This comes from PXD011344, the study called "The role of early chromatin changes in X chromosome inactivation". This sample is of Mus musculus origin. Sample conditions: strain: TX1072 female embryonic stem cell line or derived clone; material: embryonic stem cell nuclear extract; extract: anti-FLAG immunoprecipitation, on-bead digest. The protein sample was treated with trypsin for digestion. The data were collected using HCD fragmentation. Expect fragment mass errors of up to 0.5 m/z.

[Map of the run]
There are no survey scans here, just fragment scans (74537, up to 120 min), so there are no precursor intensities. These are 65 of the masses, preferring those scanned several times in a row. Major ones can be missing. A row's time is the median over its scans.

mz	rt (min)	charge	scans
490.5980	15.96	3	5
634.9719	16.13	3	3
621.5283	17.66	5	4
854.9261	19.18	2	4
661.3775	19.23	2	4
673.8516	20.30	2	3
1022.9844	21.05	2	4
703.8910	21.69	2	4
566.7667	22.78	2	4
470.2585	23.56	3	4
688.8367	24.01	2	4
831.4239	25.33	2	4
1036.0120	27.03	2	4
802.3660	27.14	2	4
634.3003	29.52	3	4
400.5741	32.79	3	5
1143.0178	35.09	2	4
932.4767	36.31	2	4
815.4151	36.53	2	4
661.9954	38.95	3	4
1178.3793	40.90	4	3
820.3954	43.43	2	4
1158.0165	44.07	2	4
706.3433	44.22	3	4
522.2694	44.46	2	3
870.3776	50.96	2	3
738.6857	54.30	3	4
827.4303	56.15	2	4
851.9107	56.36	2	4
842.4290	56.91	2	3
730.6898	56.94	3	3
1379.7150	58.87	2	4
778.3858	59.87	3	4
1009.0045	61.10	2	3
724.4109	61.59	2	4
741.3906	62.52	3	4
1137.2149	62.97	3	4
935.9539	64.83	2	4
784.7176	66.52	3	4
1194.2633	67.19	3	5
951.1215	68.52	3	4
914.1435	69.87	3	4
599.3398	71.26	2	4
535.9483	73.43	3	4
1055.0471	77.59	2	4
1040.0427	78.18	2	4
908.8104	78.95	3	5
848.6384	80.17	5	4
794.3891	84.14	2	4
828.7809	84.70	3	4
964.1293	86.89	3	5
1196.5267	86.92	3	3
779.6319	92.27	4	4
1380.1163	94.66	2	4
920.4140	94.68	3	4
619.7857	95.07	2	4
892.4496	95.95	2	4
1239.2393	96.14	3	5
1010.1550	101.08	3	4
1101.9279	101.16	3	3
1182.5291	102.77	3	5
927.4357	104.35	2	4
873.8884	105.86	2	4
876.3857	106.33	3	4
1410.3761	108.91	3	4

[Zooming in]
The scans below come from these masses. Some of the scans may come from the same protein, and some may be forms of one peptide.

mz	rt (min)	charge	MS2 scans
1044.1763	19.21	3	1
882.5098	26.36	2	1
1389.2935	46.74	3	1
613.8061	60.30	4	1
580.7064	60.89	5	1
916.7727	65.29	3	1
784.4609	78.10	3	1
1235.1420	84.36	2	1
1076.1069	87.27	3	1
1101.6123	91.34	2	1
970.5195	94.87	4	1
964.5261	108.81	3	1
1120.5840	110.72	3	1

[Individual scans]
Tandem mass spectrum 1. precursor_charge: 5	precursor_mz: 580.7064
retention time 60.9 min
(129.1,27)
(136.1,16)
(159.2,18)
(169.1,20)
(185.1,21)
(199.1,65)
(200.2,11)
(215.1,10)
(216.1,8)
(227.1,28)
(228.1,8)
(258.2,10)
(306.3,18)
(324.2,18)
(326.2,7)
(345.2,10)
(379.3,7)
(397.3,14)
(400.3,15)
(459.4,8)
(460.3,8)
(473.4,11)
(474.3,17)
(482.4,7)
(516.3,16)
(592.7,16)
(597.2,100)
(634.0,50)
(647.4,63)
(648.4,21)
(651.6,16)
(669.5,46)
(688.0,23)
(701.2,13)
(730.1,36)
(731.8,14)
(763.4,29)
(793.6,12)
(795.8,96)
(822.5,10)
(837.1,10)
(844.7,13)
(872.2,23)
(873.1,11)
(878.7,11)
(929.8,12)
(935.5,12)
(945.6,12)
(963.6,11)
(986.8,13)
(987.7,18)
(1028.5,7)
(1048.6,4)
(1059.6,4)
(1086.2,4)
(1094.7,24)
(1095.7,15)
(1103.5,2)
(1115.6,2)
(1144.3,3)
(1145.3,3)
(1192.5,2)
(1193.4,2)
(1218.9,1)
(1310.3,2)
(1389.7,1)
Identified fragments:
345.2 → y3
474.3 → y4
306.3 → y5++
872.2 → y15++
986.8 → y17++
1144.3 → y20++
763.4 → y20+++
795.8 → y21+++
844.7 → y22+++
227.1 → b2
516.3 → b5
215.1 → y2-NH3
199.1 → a2
400.3 → y7++ or b8++
701.2 → y18+++ or b19+++
730.1 → y19+++ or b20+++
929.8 → y16++ or y25+++
1094.7 → y19++ or b20++
136.1 → imm(Y)
Putative peptide: LLAAFPVSKDDAPERLYVDSTHELGR (prob. 0.99)
Source protein: Pleckstrin homology domain containing, family G (with RhoGef domain) member 1 (Plekhg1, A0A5F8MPP0)

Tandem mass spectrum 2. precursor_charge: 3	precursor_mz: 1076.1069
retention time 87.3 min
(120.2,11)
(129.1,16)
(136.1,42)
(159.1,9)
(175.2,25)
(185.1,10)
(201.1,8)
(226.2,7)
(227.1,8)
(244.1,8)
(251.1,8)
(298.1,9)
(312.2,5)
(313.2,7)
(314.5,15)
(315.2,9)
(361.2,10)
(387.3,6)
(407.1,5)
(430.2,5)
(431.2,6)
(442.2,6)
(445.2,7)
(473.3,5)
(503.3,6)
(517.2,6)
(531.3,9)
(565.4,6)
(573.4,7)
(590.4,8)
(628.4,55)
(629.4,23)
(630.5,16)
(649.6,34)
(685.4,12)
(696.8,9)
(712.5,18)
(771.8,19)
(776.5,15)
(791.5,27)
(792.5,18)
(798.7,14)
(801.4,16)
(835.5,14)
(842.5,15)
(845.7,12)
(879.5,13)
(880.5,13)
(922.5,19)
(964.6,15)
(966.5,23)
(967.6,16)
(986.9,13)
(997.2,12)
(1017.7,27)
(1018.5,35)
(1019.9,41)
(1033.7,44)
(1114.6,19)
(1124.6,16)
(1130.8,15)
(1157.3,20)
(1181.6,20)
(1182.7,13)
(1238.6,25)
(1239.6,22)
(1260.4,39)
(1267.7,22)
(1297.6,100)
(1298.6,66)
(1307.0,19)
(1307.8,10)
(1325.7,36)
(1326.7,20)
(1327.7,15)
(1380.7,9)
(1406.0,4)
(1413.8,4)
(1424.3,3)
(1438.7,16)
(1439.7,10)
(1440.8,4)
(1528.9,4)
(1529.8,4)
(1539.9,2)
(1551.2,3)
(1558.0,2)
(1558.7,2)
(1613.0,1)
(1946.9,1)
Identified fragments:
175.2 → y1
590.4 → y5
879.5 → y8
966.5 → y9
1297.6 → y12
649.6 → y12++
185.1 → b2
313.2 → b3
442.2 → b4
685.4 → b6
1260.4 → b11
712.5 → b12++
776.5 → b13++
1130.8 → b19++
120.2 → imm(F)
136.1 → imm(Y)
967.6 → y9 iso1
1298.6 → y12 iso1
Putative peptide: SPQENEDDDDDYQMFVPSFSSSDLNSTR via the M+1 peak (prob. 0.85)
Source protein: Pleckstrin homology domain containing, family G (with RhoGef domain) member 1 (Plekhg1, A0A5F8MPP0)

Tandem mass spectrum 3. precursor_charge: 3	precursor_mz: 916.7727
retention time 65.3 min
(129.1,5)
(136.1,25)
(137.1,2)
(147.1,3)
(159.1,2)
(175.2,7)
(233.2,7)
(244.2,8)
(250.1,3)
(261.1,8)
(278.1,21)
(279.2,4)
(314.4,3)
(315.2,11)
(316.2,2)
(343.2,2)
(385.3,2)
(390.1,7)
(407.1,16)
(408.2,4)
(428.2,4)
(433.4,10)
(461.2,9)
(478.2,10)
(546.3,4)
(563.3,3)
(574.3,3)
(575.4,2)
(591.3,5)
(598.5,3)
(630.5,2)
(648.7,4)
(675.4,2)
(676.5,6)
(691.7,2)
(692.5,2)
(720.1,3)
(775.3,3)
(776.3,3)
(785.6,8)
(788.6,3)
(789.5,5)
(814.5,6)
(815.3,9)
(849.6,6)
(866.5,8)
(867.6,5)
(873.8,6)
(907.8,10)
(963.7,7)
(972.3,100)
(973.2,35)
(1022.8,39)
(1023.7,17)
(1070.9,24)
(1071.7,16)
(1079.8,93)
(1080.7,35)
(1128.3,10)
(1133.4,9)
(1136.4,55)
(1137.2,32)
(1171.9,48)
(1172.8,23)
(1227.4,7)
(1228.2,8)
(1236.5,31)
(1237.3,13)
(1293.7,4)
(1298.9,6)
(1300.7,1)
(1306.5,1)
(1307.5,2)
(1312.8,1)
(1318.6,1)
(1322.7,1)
Identified fragments:
175.2 → y1
598.5 → y5
866.5 → y8
785.6 → y14++
972.3 → y17++
1022.8 → y18++
1079.8 → y19++
1136.4 → y20++
1171.9 → y21++
1236.5 → y22++
278.1 → b2
407.1 → b3
478.2 → b4
591.3 → b5
849.6 → y8-NH3
261.1 → b2-NH3
390.1 → b3-NH3
461.2 → b4-NH3
574.3 → b5-NH3
250.1 → a2
1070.9 → y19-H2O++ or y19-NH3++
136.1 → imm(Y)
408.2 → b3 iso1
867.6 → y8 iso1
Putative peptide: YNEALNTPFEMNLSEEPGNPGLRR (prob. 0.99)
Source protein: Protein NYNRIN (Nynrin, Q5DTZ0)

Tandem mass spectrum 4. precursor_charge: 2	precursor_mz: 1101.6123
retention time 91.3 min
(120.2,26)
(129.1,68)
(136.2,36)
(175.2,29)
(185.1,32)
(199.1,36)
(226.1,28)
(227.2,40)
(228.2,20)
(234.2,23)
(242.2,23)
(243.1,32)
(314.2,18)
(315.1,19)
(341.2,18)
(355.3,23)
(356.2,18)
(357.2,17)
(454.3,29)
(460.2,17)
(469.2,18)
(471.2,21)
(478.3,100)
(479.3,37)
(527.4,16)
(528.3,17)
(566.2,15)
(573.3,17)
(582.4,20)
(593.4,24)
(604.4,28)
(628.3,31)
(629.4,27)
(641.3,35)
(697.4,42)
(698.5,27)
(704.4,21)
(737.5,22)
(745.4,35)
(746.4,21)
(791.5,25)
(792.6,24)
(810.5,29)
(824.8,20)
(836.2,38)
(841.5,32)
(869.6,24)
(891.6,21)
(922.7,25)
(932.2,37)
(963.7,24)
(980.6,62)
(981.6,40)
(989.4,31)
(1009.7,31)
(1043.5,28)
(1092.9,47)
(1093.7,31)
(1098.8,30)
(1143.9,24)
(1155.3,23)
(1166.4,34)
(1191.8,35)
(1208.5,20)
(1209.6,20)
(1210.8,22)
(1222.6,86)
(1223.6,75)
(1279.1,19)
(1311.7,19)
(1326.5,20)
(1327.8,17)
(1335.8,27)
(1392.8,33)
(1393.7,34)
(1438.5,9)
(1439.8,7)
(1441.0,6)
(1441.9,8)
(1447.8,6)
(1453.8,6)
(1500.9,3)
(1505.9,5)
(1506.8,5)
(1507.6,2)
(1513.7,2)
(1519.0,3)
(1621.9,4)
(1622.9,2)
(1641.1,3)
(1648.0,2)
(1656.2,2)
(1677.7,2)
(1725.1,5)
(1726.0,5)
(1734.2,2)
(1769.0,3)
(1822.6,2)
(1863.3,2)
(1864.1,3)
Identified fragments:
234.2 → y2
478.3 → y4
593.4 → y5
841.5 → y7
1222.6 → y11
1335.8 → y12
1392.8 → y13
1505.9 → y14
932.2 → y17++
227.2 → b2
454.3 → b4
582.4 → b5
697.4 → b6
810.5 → b7
980.6 → b9
1191.8 → b11
1725.1 → b16
129.1 → y1-H2O
963.7 → b9-NH3
199.1 → a2
1092.9 → prec-H2O++
120.2 → imm(F)
479.3 → y4 iso1
981.6 → b9 iso1
1223.6 → y11 iso1
1393.7 → y13 iso1
1506.8 → y14 iso1
1726.0 → b16 iso1
Putative peptide: ILINKDIGLPNGLTFDPFSK (prob. 0.99)
Source protein: Nidogen-2 (Nid2, O88322)

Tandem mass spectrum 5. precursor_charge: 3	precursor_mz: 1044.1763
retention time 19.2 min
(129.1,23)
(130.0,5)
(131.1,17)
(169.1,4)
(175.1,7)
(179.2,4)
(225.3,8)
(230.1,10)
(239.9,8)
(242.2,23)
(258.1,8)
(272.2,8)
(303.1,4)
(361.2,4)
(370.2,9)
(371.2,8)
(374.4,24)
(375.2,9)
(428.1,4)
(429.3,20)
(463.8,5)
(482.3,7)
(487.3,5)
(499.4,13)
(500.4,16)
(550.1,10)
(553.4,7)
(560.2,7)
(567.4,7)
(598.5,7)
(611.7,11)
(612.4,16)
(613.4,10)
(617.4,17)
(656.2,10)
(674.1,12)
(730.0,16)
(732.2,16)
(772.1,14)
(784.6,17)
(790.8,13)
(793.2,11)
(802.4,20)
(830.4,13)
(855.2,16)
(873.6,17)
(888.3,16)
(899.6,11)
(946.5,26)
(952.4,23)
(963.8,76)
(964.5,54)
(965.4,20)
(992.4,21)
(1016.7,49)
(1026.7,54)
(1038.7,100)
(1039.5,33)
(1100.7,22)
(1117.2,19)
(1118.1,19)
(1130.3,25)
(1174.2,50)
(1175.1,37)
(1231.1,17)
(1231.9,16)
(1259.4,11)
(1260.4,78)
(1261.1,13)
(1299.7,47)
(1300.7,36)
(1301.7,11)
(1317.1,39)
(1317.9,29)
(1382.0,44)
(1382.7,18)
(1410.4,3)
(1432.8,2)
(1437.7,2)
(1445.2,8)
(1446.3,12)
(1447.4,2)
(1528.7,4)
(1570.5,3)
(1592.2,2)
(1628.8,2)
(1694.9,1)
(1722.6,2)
Identified fragments:
175.1 → y1
303.1 → y3
374.4 → y4
560.2 → y6
873.6 → y9
1174.2 → y22++
1260.4 → y24++
1317.1 → y25++
1445.2 → y27++
963.8 → y27+++
242.2 → b2
370.2 → b3
499.4 → b4
612.4 → b5
784.6 → b7
1026.7 → b9
830.4 → b15++
952.4 → b17++
1016.7 → b18++
225.3 → b2-NH3
482.3 → b4-NH3
772.1 → b14-H2O++
1038.7 → prec-H2O+++
Putative peptide: LQKELGDIQ[Deamidated]GHSRPVNEEPEPSEADAAGR (prob. 0.90)
Source protein: Sperm antigen with calponin homology and coiled-coil domains 1 (Specc1, A0A0J9YTU3)

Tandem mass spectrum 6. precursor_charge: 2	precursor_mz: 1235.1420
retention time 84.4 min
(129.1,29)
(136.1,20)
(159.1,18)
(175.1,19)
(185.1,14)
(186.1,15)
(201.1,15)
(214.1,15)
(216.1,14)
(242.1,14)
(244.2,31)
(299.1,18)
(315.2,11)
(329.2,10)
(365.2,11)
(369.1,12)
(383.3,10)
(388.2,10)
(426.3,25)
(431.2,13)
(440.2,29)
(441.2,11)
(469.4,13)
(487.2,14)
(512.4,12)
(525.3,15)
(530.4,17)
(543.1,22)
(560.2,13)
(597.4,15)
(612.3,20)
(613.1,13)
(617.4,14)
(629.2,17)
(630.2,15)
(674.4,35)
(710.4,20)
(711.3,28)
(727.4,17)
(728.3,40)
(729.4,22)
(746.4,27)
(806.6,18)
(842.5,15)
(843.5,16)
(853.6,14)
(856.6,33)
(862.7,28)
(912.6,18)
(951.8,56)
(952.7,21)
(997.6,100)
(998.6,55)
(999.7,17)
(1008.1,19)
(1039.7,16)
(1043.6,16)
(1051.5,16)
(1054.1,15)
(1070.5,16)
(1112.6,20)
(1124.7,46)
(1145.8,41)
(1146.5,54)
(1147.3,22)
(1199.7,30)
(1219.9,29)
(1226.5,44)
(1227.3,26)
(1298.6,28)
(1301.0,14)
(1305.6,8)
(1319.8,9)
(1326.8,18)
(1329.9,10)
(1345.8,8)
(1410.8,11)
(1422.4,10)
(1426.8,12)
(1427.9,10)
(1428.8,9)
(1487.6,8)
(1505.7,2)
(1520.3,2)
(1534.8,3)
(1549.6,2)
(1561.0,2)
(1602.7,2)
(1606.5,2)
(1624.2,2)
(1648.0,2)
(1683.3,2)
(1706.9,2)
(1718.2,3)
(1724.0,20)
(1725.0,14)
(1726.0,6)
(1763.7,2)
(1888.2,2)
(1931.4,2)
Identified fragments:
175.1 → y1
431.2 → y3
530.4 → y4
617.4 → y5
674.4 → y6
997.6 → y9
1112.6 → y10
1199.7 → y11
1298.6 → y12
1426.8 → y13
1724.0 → y16
862.7 → y16++
242.1 → b2
329.2 → b3
560.2 → b6
746.4 → b8
843.5 → b9
1043.6 → b11
1706.9 → y16-NH3
440.2 → b5-NH3
629.2 → b7-H2O
728.3 → b8-H2O
214.1 → a2
1226.5 → prec-H2O++
441.2 → b5-NH3 iso1
998.6 → y9 iso1
1427.9 → y13 iso1
1725.0 → y16 iso1
Putative peptide: QLSGACSVPSLQVSDPLLGSVQQR (prob. 0.99)
Source protein: Pleckstrin homology domain containing, family G (with RhoGef domain) member 1 (Plekhg1, A0A5F8MPP0)

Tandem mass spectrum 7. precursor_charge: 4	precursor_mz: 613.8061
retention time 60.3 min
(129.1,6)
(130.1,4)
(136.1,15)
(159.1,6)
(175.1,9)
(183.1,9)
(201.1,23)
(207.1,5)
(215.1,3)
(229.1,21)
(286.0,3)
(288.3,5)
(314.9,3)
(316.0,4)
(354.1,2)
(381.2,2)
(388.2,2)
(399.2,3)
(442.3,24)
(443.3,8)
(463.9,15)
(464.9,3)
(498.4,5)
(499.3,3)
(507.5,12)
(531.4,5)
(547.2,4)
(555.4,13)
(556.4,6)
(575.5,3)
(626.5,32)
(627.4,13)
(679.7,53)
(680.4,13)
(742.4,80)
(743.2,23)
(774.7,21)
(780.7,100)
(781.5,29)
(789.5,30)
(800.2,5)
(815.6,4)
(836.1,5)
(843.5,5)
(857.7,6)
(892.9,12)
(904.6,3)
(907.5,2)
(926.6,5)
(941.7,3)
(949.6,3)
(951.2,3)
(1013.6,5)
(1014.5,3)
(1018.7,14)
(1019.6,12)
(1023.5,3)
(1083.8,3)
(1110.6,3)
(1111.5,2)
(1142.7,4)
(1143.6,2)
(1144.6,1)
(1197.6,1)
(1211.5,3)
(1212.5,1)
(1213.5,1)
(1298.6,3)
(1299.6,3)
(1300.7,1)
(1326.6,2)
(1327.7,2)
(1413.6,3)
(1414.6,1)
Identified fragments:
175.1 → y1
1013.6 → y9
507.5 → y9++
1110.6 → y10
679.7 → y18+++
1083.8 → y19++
129.1 → b2
354.1 → y3-NH3
789.5 → b15-H2O++
388.2 → a5
1014.5 → y9 iso1
Putative peptide: GATGEVHCEKVQCPRLACAQPVR (prob. 0.99)
Source protein: Chordin (Chrd, Q9Z0E2)

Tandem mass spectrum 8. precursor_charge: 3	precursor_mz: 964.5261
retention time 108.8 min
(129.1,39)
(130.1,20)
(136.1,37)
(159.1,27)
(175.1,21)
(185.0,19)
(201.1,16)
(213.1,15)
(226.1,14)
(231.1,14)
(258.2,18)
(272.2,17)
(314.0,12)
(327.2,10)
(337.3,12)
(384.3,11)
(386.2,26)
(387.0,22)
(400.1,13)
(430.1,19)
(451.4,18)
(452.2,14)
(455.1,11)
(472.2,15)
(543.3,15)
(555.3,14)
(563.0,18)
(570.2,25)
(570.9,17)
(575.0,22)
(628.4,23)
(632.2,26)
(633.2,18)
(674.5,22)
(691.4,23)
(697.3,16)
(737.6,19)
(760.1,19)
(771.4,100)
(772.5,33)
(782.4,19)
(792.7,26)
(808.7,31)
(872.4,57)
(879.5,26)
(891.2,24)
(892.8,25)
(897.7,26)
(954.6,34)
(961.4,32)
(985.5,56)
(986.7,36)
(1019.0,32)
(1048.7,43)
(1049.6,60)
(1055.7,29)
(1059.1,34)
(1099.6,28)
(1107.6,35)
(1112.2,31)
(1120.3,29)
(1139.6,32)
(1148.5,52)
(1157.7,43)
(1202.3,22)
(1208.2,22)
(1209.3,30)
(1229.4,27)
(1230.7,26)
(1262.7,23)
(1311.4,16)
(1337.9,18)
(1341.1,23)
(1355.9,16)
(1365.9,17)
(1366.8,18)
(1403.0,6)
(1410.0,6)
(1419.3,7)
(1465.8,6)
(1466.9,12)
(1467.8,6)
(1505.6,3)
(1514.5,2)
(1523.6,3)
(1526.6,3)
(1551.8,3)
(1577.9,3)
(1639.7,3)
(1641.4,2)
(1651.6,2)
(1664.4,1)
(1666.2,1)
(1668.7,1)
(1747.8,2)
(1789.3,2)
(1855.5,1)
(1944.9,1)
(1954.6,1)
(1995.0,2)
Identified fragments:
175.1 → y1
272.2 → y2
771.4 → y7
872.4 → y8
985.5 → y9
1526.6 → y14
1639.7 → y15
1139.6 → b10
1365.9 → b12
1551.8 → b14
897.7 → b16++
472.2 → y4-H2O
129.1 → a1
258.2 → a2
386.2 → y3-NH3 or y7++
772.5 → y7 iso1
986.7 → y9 iso1
Putative peptide: RELELSLLQGLLGENQLLTPPSSMPR (prob. 0.99)
Source protein: Protein NYNRIN (Nynrin, Q5DTZ0)

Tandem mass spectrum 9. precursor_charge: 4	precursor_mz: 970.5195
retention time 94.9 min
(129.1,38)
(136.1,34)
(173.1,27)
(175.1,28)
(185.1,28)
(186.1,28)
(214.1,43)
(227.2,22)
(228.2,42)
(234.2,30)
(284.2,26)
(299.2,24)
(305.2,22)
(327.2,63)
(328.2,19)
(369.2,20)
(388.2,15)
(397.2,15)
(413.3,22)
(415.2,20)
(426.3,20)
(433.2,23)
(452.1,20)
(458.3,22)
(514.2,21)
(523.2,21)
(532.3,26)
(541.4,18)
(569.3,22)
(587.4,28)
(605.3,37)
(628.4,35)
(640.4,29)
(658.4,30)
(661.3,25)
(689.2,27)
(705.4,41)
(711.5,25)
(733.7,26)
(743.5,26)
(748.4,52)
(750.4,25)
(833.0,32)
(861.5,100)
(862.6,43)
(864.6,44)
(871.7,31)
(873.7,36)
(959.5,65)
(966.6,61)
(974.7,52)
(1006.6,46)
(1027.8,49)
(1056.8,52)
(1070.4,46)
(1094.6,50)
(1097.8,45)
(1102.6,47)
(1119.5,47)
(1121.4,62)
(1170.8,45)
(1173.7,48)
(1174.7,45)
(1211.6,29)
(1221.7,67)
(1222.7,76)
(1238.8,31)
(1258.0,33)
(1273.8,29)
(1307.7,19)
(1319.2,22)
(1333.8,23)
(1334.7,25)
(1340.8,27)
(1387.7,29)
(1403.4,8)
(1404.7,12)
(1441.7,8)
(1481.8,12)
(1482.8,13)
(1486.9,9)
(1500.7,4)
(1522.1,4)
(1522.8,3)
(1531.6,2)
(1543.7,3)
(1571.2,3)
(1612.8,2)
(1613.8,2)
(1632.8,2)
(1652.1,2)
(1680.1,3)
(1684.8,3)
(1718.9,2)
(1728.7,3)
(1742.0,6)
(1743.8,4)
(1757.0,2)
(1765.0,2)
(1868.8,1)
Identified fragments:
234.2 → y2
305.2 → y3
433.2 → y4
532.3 → y5
661.3 → y6
748.4 → y7
861.5 → y8
974.7 → y9
1102.6 → y10
1173.7 → y11
587.4 → y11++
1387.7 → y13
1486.9 → y14
1684.8 → y16
1742.0 → y17
871.7 → y17++
228.2 → b2
658.4 → b6
1273.8 → b13
1097.8 → b24++
129.1 → y1-H2O
415.2 → y4-H2O
426.3 → b4-H2O
640.4 → b6-H2O
711.5 → b7-H2O
1481.8 → b15-NH3
862.6 → y8 iso1
1174.7 → y11 iso1
1482.8 → b15-NH3 iso1
Putative peptide: VQSETIATAGSEVPKAPAASAVAGPTVDVAQLLSEVQASK via the M+1 peak (prob. 0.90)
Source protein: Protein NYNRIN (Nynrin, Q5DTZ0)

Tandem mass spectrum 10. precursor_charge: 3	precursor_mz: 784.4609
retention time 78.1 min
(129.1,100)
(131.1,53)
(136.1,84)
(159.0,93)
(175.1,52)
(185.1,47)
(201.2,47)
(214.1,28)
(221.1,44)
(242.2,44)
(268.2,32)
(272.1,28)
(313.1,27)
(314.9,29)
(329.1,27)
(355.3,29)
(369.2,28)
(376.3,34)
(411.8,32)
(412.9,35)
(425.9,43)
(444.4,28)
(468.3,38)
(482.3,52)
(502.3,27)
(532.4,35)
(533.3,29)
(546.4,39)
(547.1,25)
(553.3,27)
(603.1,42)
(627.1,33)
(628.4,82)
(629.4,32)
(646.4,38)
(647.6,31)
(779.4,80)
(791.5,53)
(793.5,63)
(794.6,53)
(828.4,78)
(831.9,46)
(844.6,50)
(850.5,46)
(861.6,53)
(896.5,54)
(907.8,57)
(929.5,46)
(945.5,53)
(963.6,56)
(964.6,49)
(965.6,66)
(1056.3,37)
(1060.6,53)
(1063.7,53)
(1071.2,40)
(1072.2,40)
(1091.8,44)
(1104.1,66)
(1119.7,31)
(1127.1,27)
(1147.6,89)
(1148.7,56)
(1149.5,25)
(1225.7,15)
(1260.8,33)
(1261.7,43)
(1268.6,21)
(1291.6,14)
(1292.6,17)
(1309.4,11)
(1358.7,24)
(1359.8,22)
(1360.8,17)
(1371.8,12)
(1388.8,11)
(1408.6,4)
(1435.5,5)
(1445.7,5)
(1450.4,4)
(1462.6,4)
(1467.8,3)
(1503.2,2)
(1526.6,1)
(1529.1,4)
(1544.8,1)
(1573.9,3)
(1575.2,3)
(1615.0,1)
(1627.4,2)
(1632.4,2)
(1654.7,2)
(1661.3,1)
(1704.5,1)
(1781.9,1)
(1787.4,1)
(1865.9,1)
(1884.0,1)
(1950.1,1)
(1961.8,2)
Identified fragments:
444.4 → y4
844.6 → y8
945.5 → y9
1060.6 → y10
1260.8 → y12
1388.8 → y13
214.1 → b2
553.3 → b5
779.4 → b7
850.5 → b8
425.9 → b8++
963.6 → b9
482.3 → b9++
1091.8 → b10
546.4 → b10++
603.1 → b11++
1291.6 → b12
646.4 → b12++
861.6 → b16++
129.1 → y1-H2O
313.1 → y3-H2O
1371.8 → y13-NH3
1147.6 → y11 or y21++
Putative peptide: GRKPNLLALQLSDTTLADIIAK (prob. 0.99)
Source protein: Protein NYNRIN (Nynrin, Q5DTZ0)

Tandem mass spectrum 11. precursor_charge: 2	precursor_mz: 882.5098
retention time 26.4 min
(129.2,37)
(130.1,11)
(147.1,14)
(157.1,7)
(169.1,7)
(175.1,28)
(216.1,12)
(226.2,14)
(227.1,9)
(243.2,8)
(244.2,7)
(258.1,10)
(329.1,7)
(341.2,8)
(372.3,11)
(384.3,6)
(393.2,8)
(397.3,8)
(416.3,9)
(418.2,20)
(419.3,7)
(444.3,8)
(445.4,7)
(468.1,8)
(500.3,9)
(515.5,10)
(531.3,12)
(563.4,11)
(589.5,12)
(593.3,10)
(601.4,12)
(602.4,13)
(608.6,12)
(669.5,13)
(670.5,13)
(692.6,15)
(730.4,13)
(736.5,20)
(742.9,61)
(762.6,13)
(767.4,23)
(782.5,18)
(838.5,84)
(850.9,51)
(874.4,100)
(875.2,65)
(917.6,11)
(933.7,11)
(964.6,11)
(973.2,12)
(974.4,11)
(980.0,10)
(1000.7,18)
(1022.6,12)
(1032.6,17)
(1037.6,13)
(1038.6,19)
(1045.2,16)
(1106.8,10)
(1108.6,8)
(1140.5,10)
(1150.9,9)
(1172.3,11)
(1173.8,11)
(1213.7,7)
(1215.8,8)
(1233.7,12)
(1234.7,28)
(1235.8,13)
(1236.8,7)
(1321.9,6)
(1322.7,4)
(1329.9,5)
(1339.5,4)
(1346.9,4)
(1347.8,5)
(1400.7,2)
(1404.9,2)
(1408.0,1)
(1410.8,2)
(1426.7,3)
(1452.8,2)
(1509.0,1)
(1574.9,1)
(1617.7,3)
Identified fragments:
444.3 → y4
669.5 → y6
782.5 → y7
1037.6 → y10
1233.7 → y12
1346.9 → y13
418.2 → b4
531.3 → b5
258.1 → y2-H2O
329.1 → y3-H2O
1215.8 → y12-H2O
608.6 → y12-H2O++
1329.9 → y13-NH3
742.9 → y14-H2O++
964.6 → b10-H2O
1400.7 → b14-NH3
147.1 → a2
175.1 → b2 or y1
874.4 → prec-NH3++
419.3 → b4 iso1
1347.8 → y13 iso1
Putative peptide: SSSRLPVPSAIPKPATR (prob. 0.99)
Source protein: Proline/serine-rich coiled-coil protein 1 (Psrc1, Q9D0P7)

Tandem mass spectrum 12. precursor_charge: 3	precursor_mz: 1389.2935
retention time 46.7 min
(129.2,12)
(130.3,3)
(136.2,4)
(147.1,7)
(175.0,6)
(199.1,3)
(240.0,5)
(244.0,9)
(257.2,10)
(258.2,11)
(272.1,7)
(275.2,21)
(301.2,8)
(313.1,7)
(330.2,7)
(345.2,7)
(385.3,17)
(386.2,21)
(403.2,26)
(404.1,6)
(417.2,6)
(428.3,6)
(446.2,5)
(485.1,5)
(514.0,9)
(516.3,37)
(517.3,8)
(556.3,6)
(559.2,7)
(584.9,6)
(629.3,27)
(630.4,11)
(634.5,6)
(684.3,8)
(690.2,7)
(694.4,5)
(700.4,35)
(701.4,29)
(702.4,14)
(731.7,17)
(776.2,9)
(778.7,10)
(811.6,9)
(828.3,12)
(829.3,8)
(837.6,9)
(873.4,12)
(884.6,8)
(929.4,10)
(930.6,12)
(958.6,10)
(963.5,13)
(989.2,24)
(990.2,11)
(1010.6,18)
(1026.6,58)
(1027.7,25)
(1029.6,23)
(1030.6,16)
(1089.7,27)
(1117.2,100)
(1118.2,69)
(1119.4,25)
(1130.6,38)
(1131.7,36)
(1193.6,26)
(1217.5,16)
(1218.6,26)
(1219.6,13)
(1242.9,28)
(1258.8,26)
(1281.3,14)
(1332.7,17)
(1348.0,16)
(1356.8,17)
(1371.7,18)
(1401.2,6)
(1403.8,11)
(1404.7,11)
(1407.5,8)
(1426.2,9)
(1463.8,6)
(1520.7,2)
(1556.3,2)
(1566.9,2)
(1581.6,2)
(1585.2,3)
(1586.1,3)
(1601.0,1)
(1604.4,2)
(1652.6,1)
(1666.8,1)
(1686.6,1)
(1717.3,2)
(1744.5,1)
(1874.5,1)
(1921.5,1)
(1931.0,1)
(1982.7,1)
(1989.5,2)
Identified fragments:
147.1 → y1
275.2 → y2
403.2 → y3
516.3 → y4
629.3 → y5
700.4 → y6
1026.6 → y9
514.0 → y9++
1356.8 → y12
244.0 → b2
873.4 → b8
1217.5 → b11
1348.0 → b26++
257.2 → y2-H2O
258.2 → y2-NH3
385.3 → y3-H2O
386.2 → y3-NH3
313.1 → b3-H2O
556.3 → b5-NH3
684.3 → b6-NH3
417.2 → a4
404.1 → y3 iso1
517.3 → y4 iso1
630.4 → y5 iso1
1027.7 → y9 iso1
Putative peptide: DQSNKQGDETNSVGEEGTATQDTSSQDSENPTQALLQQK (prob. 0.99)
Source protein: Protein NYNRIN (Nynrin, Q5DTZ0)

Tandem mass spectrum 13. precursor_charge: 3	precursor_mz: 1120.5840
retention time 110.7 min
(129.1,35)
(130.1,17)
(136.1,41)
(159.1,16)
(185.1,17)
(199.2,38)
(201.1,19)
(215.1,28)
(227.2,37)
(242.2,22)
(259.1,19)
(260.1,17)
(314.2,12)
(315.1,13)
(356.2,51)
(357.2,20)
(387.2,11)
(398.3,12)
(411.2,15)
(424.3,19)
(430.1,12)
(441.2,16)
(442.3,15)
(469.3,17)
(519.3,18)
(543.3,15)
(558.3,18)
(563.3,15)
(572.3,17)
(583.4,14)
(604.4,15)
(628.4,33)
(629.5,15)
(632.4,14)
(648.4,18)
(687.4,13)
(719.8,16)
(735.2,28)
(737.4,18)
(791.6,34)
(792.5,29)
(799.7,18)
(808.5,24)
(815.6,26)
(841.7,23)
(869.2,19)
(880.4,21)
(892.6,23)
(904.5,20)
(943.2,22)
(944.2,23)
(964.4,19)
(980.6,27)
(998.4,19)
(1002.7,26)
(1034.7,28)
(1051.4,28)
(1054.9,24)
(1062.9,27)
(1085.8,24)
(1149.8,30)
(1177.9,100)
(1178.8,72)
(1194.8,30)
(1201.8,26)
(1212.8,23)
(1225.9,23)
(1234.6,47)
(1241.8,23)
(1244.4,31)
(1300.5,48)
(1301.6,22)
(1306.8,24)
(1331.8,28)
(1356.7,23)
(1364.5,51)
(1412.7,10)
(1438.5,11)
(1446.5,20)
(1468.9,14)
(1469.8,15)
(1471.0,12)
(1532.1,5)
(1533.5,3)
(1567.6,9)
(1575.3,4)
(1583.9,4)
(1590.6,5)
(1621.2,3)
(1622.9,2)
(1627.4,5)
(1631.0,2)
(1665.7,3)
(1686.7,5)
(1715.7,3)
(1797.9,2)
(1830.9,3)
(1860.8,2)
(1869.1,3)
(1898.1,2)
Identified fragments:
558.3 → y5
687.4 → y6
815.6 → y7
1468.9 → y13
735.2 → y13++
1583.9 → y14
1149.8 → y20++
1177.9 → y21++
1234.6 → y22++
1300.5 → y23++
1364.5 → y24++
1446.5 → y25++
1567.6 → y27++
227.2 → b2
356.2 → b3
469.3 → b4
632.4 → b5
892.6 → b7
129.1 → y1-H2O
242.2 → y2-H2O
1225.9 → y22-H2O++
199.2 → a2
604.4 → a5
136.1 → imm(Y)
1469.8 → y13 iso1
Putative peptide: LLEIYEMLGEEEDIVN[Deamidated]PSNELIKEGQILK (prob. 0.40); alternatively LLEIYEMLGEEEDIVNPSN[Deamidated]ELIKEGQILK (prob. 0.40)
Same sequence; the site is what is uncertain.
Source protein: FYVE, RhoGEF and PH domain-containing protein 4 (Fgd4, Q91ZT5)

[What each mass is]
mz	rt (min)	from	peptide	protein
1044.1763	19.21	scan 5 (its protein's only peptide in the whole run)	LQKELGDIQ[Deamidated]GHSRPVNEEPEPSEADAAGR	Specc1 (rests on one peptide)
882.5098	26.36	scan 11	SSSRLPVPSAIPKPATR	Psrc1
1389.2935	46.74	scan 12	DQSNKQGDETNSVGEEGTATQDTSSQDSENPTQALLQQK	Nynrin
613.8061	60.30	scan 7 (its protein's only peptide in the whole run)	GATGEVHCEKVQCPRLACAQPVR	Chrd (rests on one peptide)
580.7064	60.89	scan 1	LLAAFPVSKDDAPERLYVDSTHELGR	Plekhg1
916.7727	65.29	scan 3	YNEALNTPFEMNLSEEPGNPGLRR	Nynrin
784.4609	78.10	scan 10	GRKPNLLALQLSDTTLADIIAK	Nynrin
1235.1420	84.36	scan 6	QLSGACSVPSLQVSDPLLGSVQQR	Plekhg1
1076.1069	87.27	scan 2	SPQENEDDDDDYQMFVPSFSSSDLNSTR via the M+1 peak	Plekhg1
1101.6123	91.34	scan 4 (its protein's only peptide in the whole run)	ILINKDIGLPNGLTFDPFSK	Nid2 (rests on one peptide)
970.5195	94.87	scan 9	VQSETIATAGSEVPKAPAASAVAGPTVDVAQLLSEVQASK via the M+1 peak	Nynrin
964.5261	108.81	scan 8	RELELSLLQGLLGENQLLTPPSSMPR	Nynrin
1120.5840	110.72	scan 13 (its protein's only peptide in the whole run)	LLEIYEMLGEEEDIVN[Deamidated]PSNELIKEGQILK (site uncertain)	Fgd4 (rests on one peptide)

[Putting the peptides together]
- Scans 1, 2 and 6: 3 peptides of Pleckstrin homology domain containing, family G (with RhoGef domain) member 1 (Plekhg1, A0A5F8MPP0). These scans cover residues 626-653, 942-967 and 1207-1230 of its 1465 residues.
- Scans 3, 8, 9, 10 and 12: 5 peptides of Protein NYNRIN (Nynrin, Q5DTZ0). These scans cover residues 287-325, 618-657, 719-742, 1211-1236 and 1416-1437 of its 1840 residues.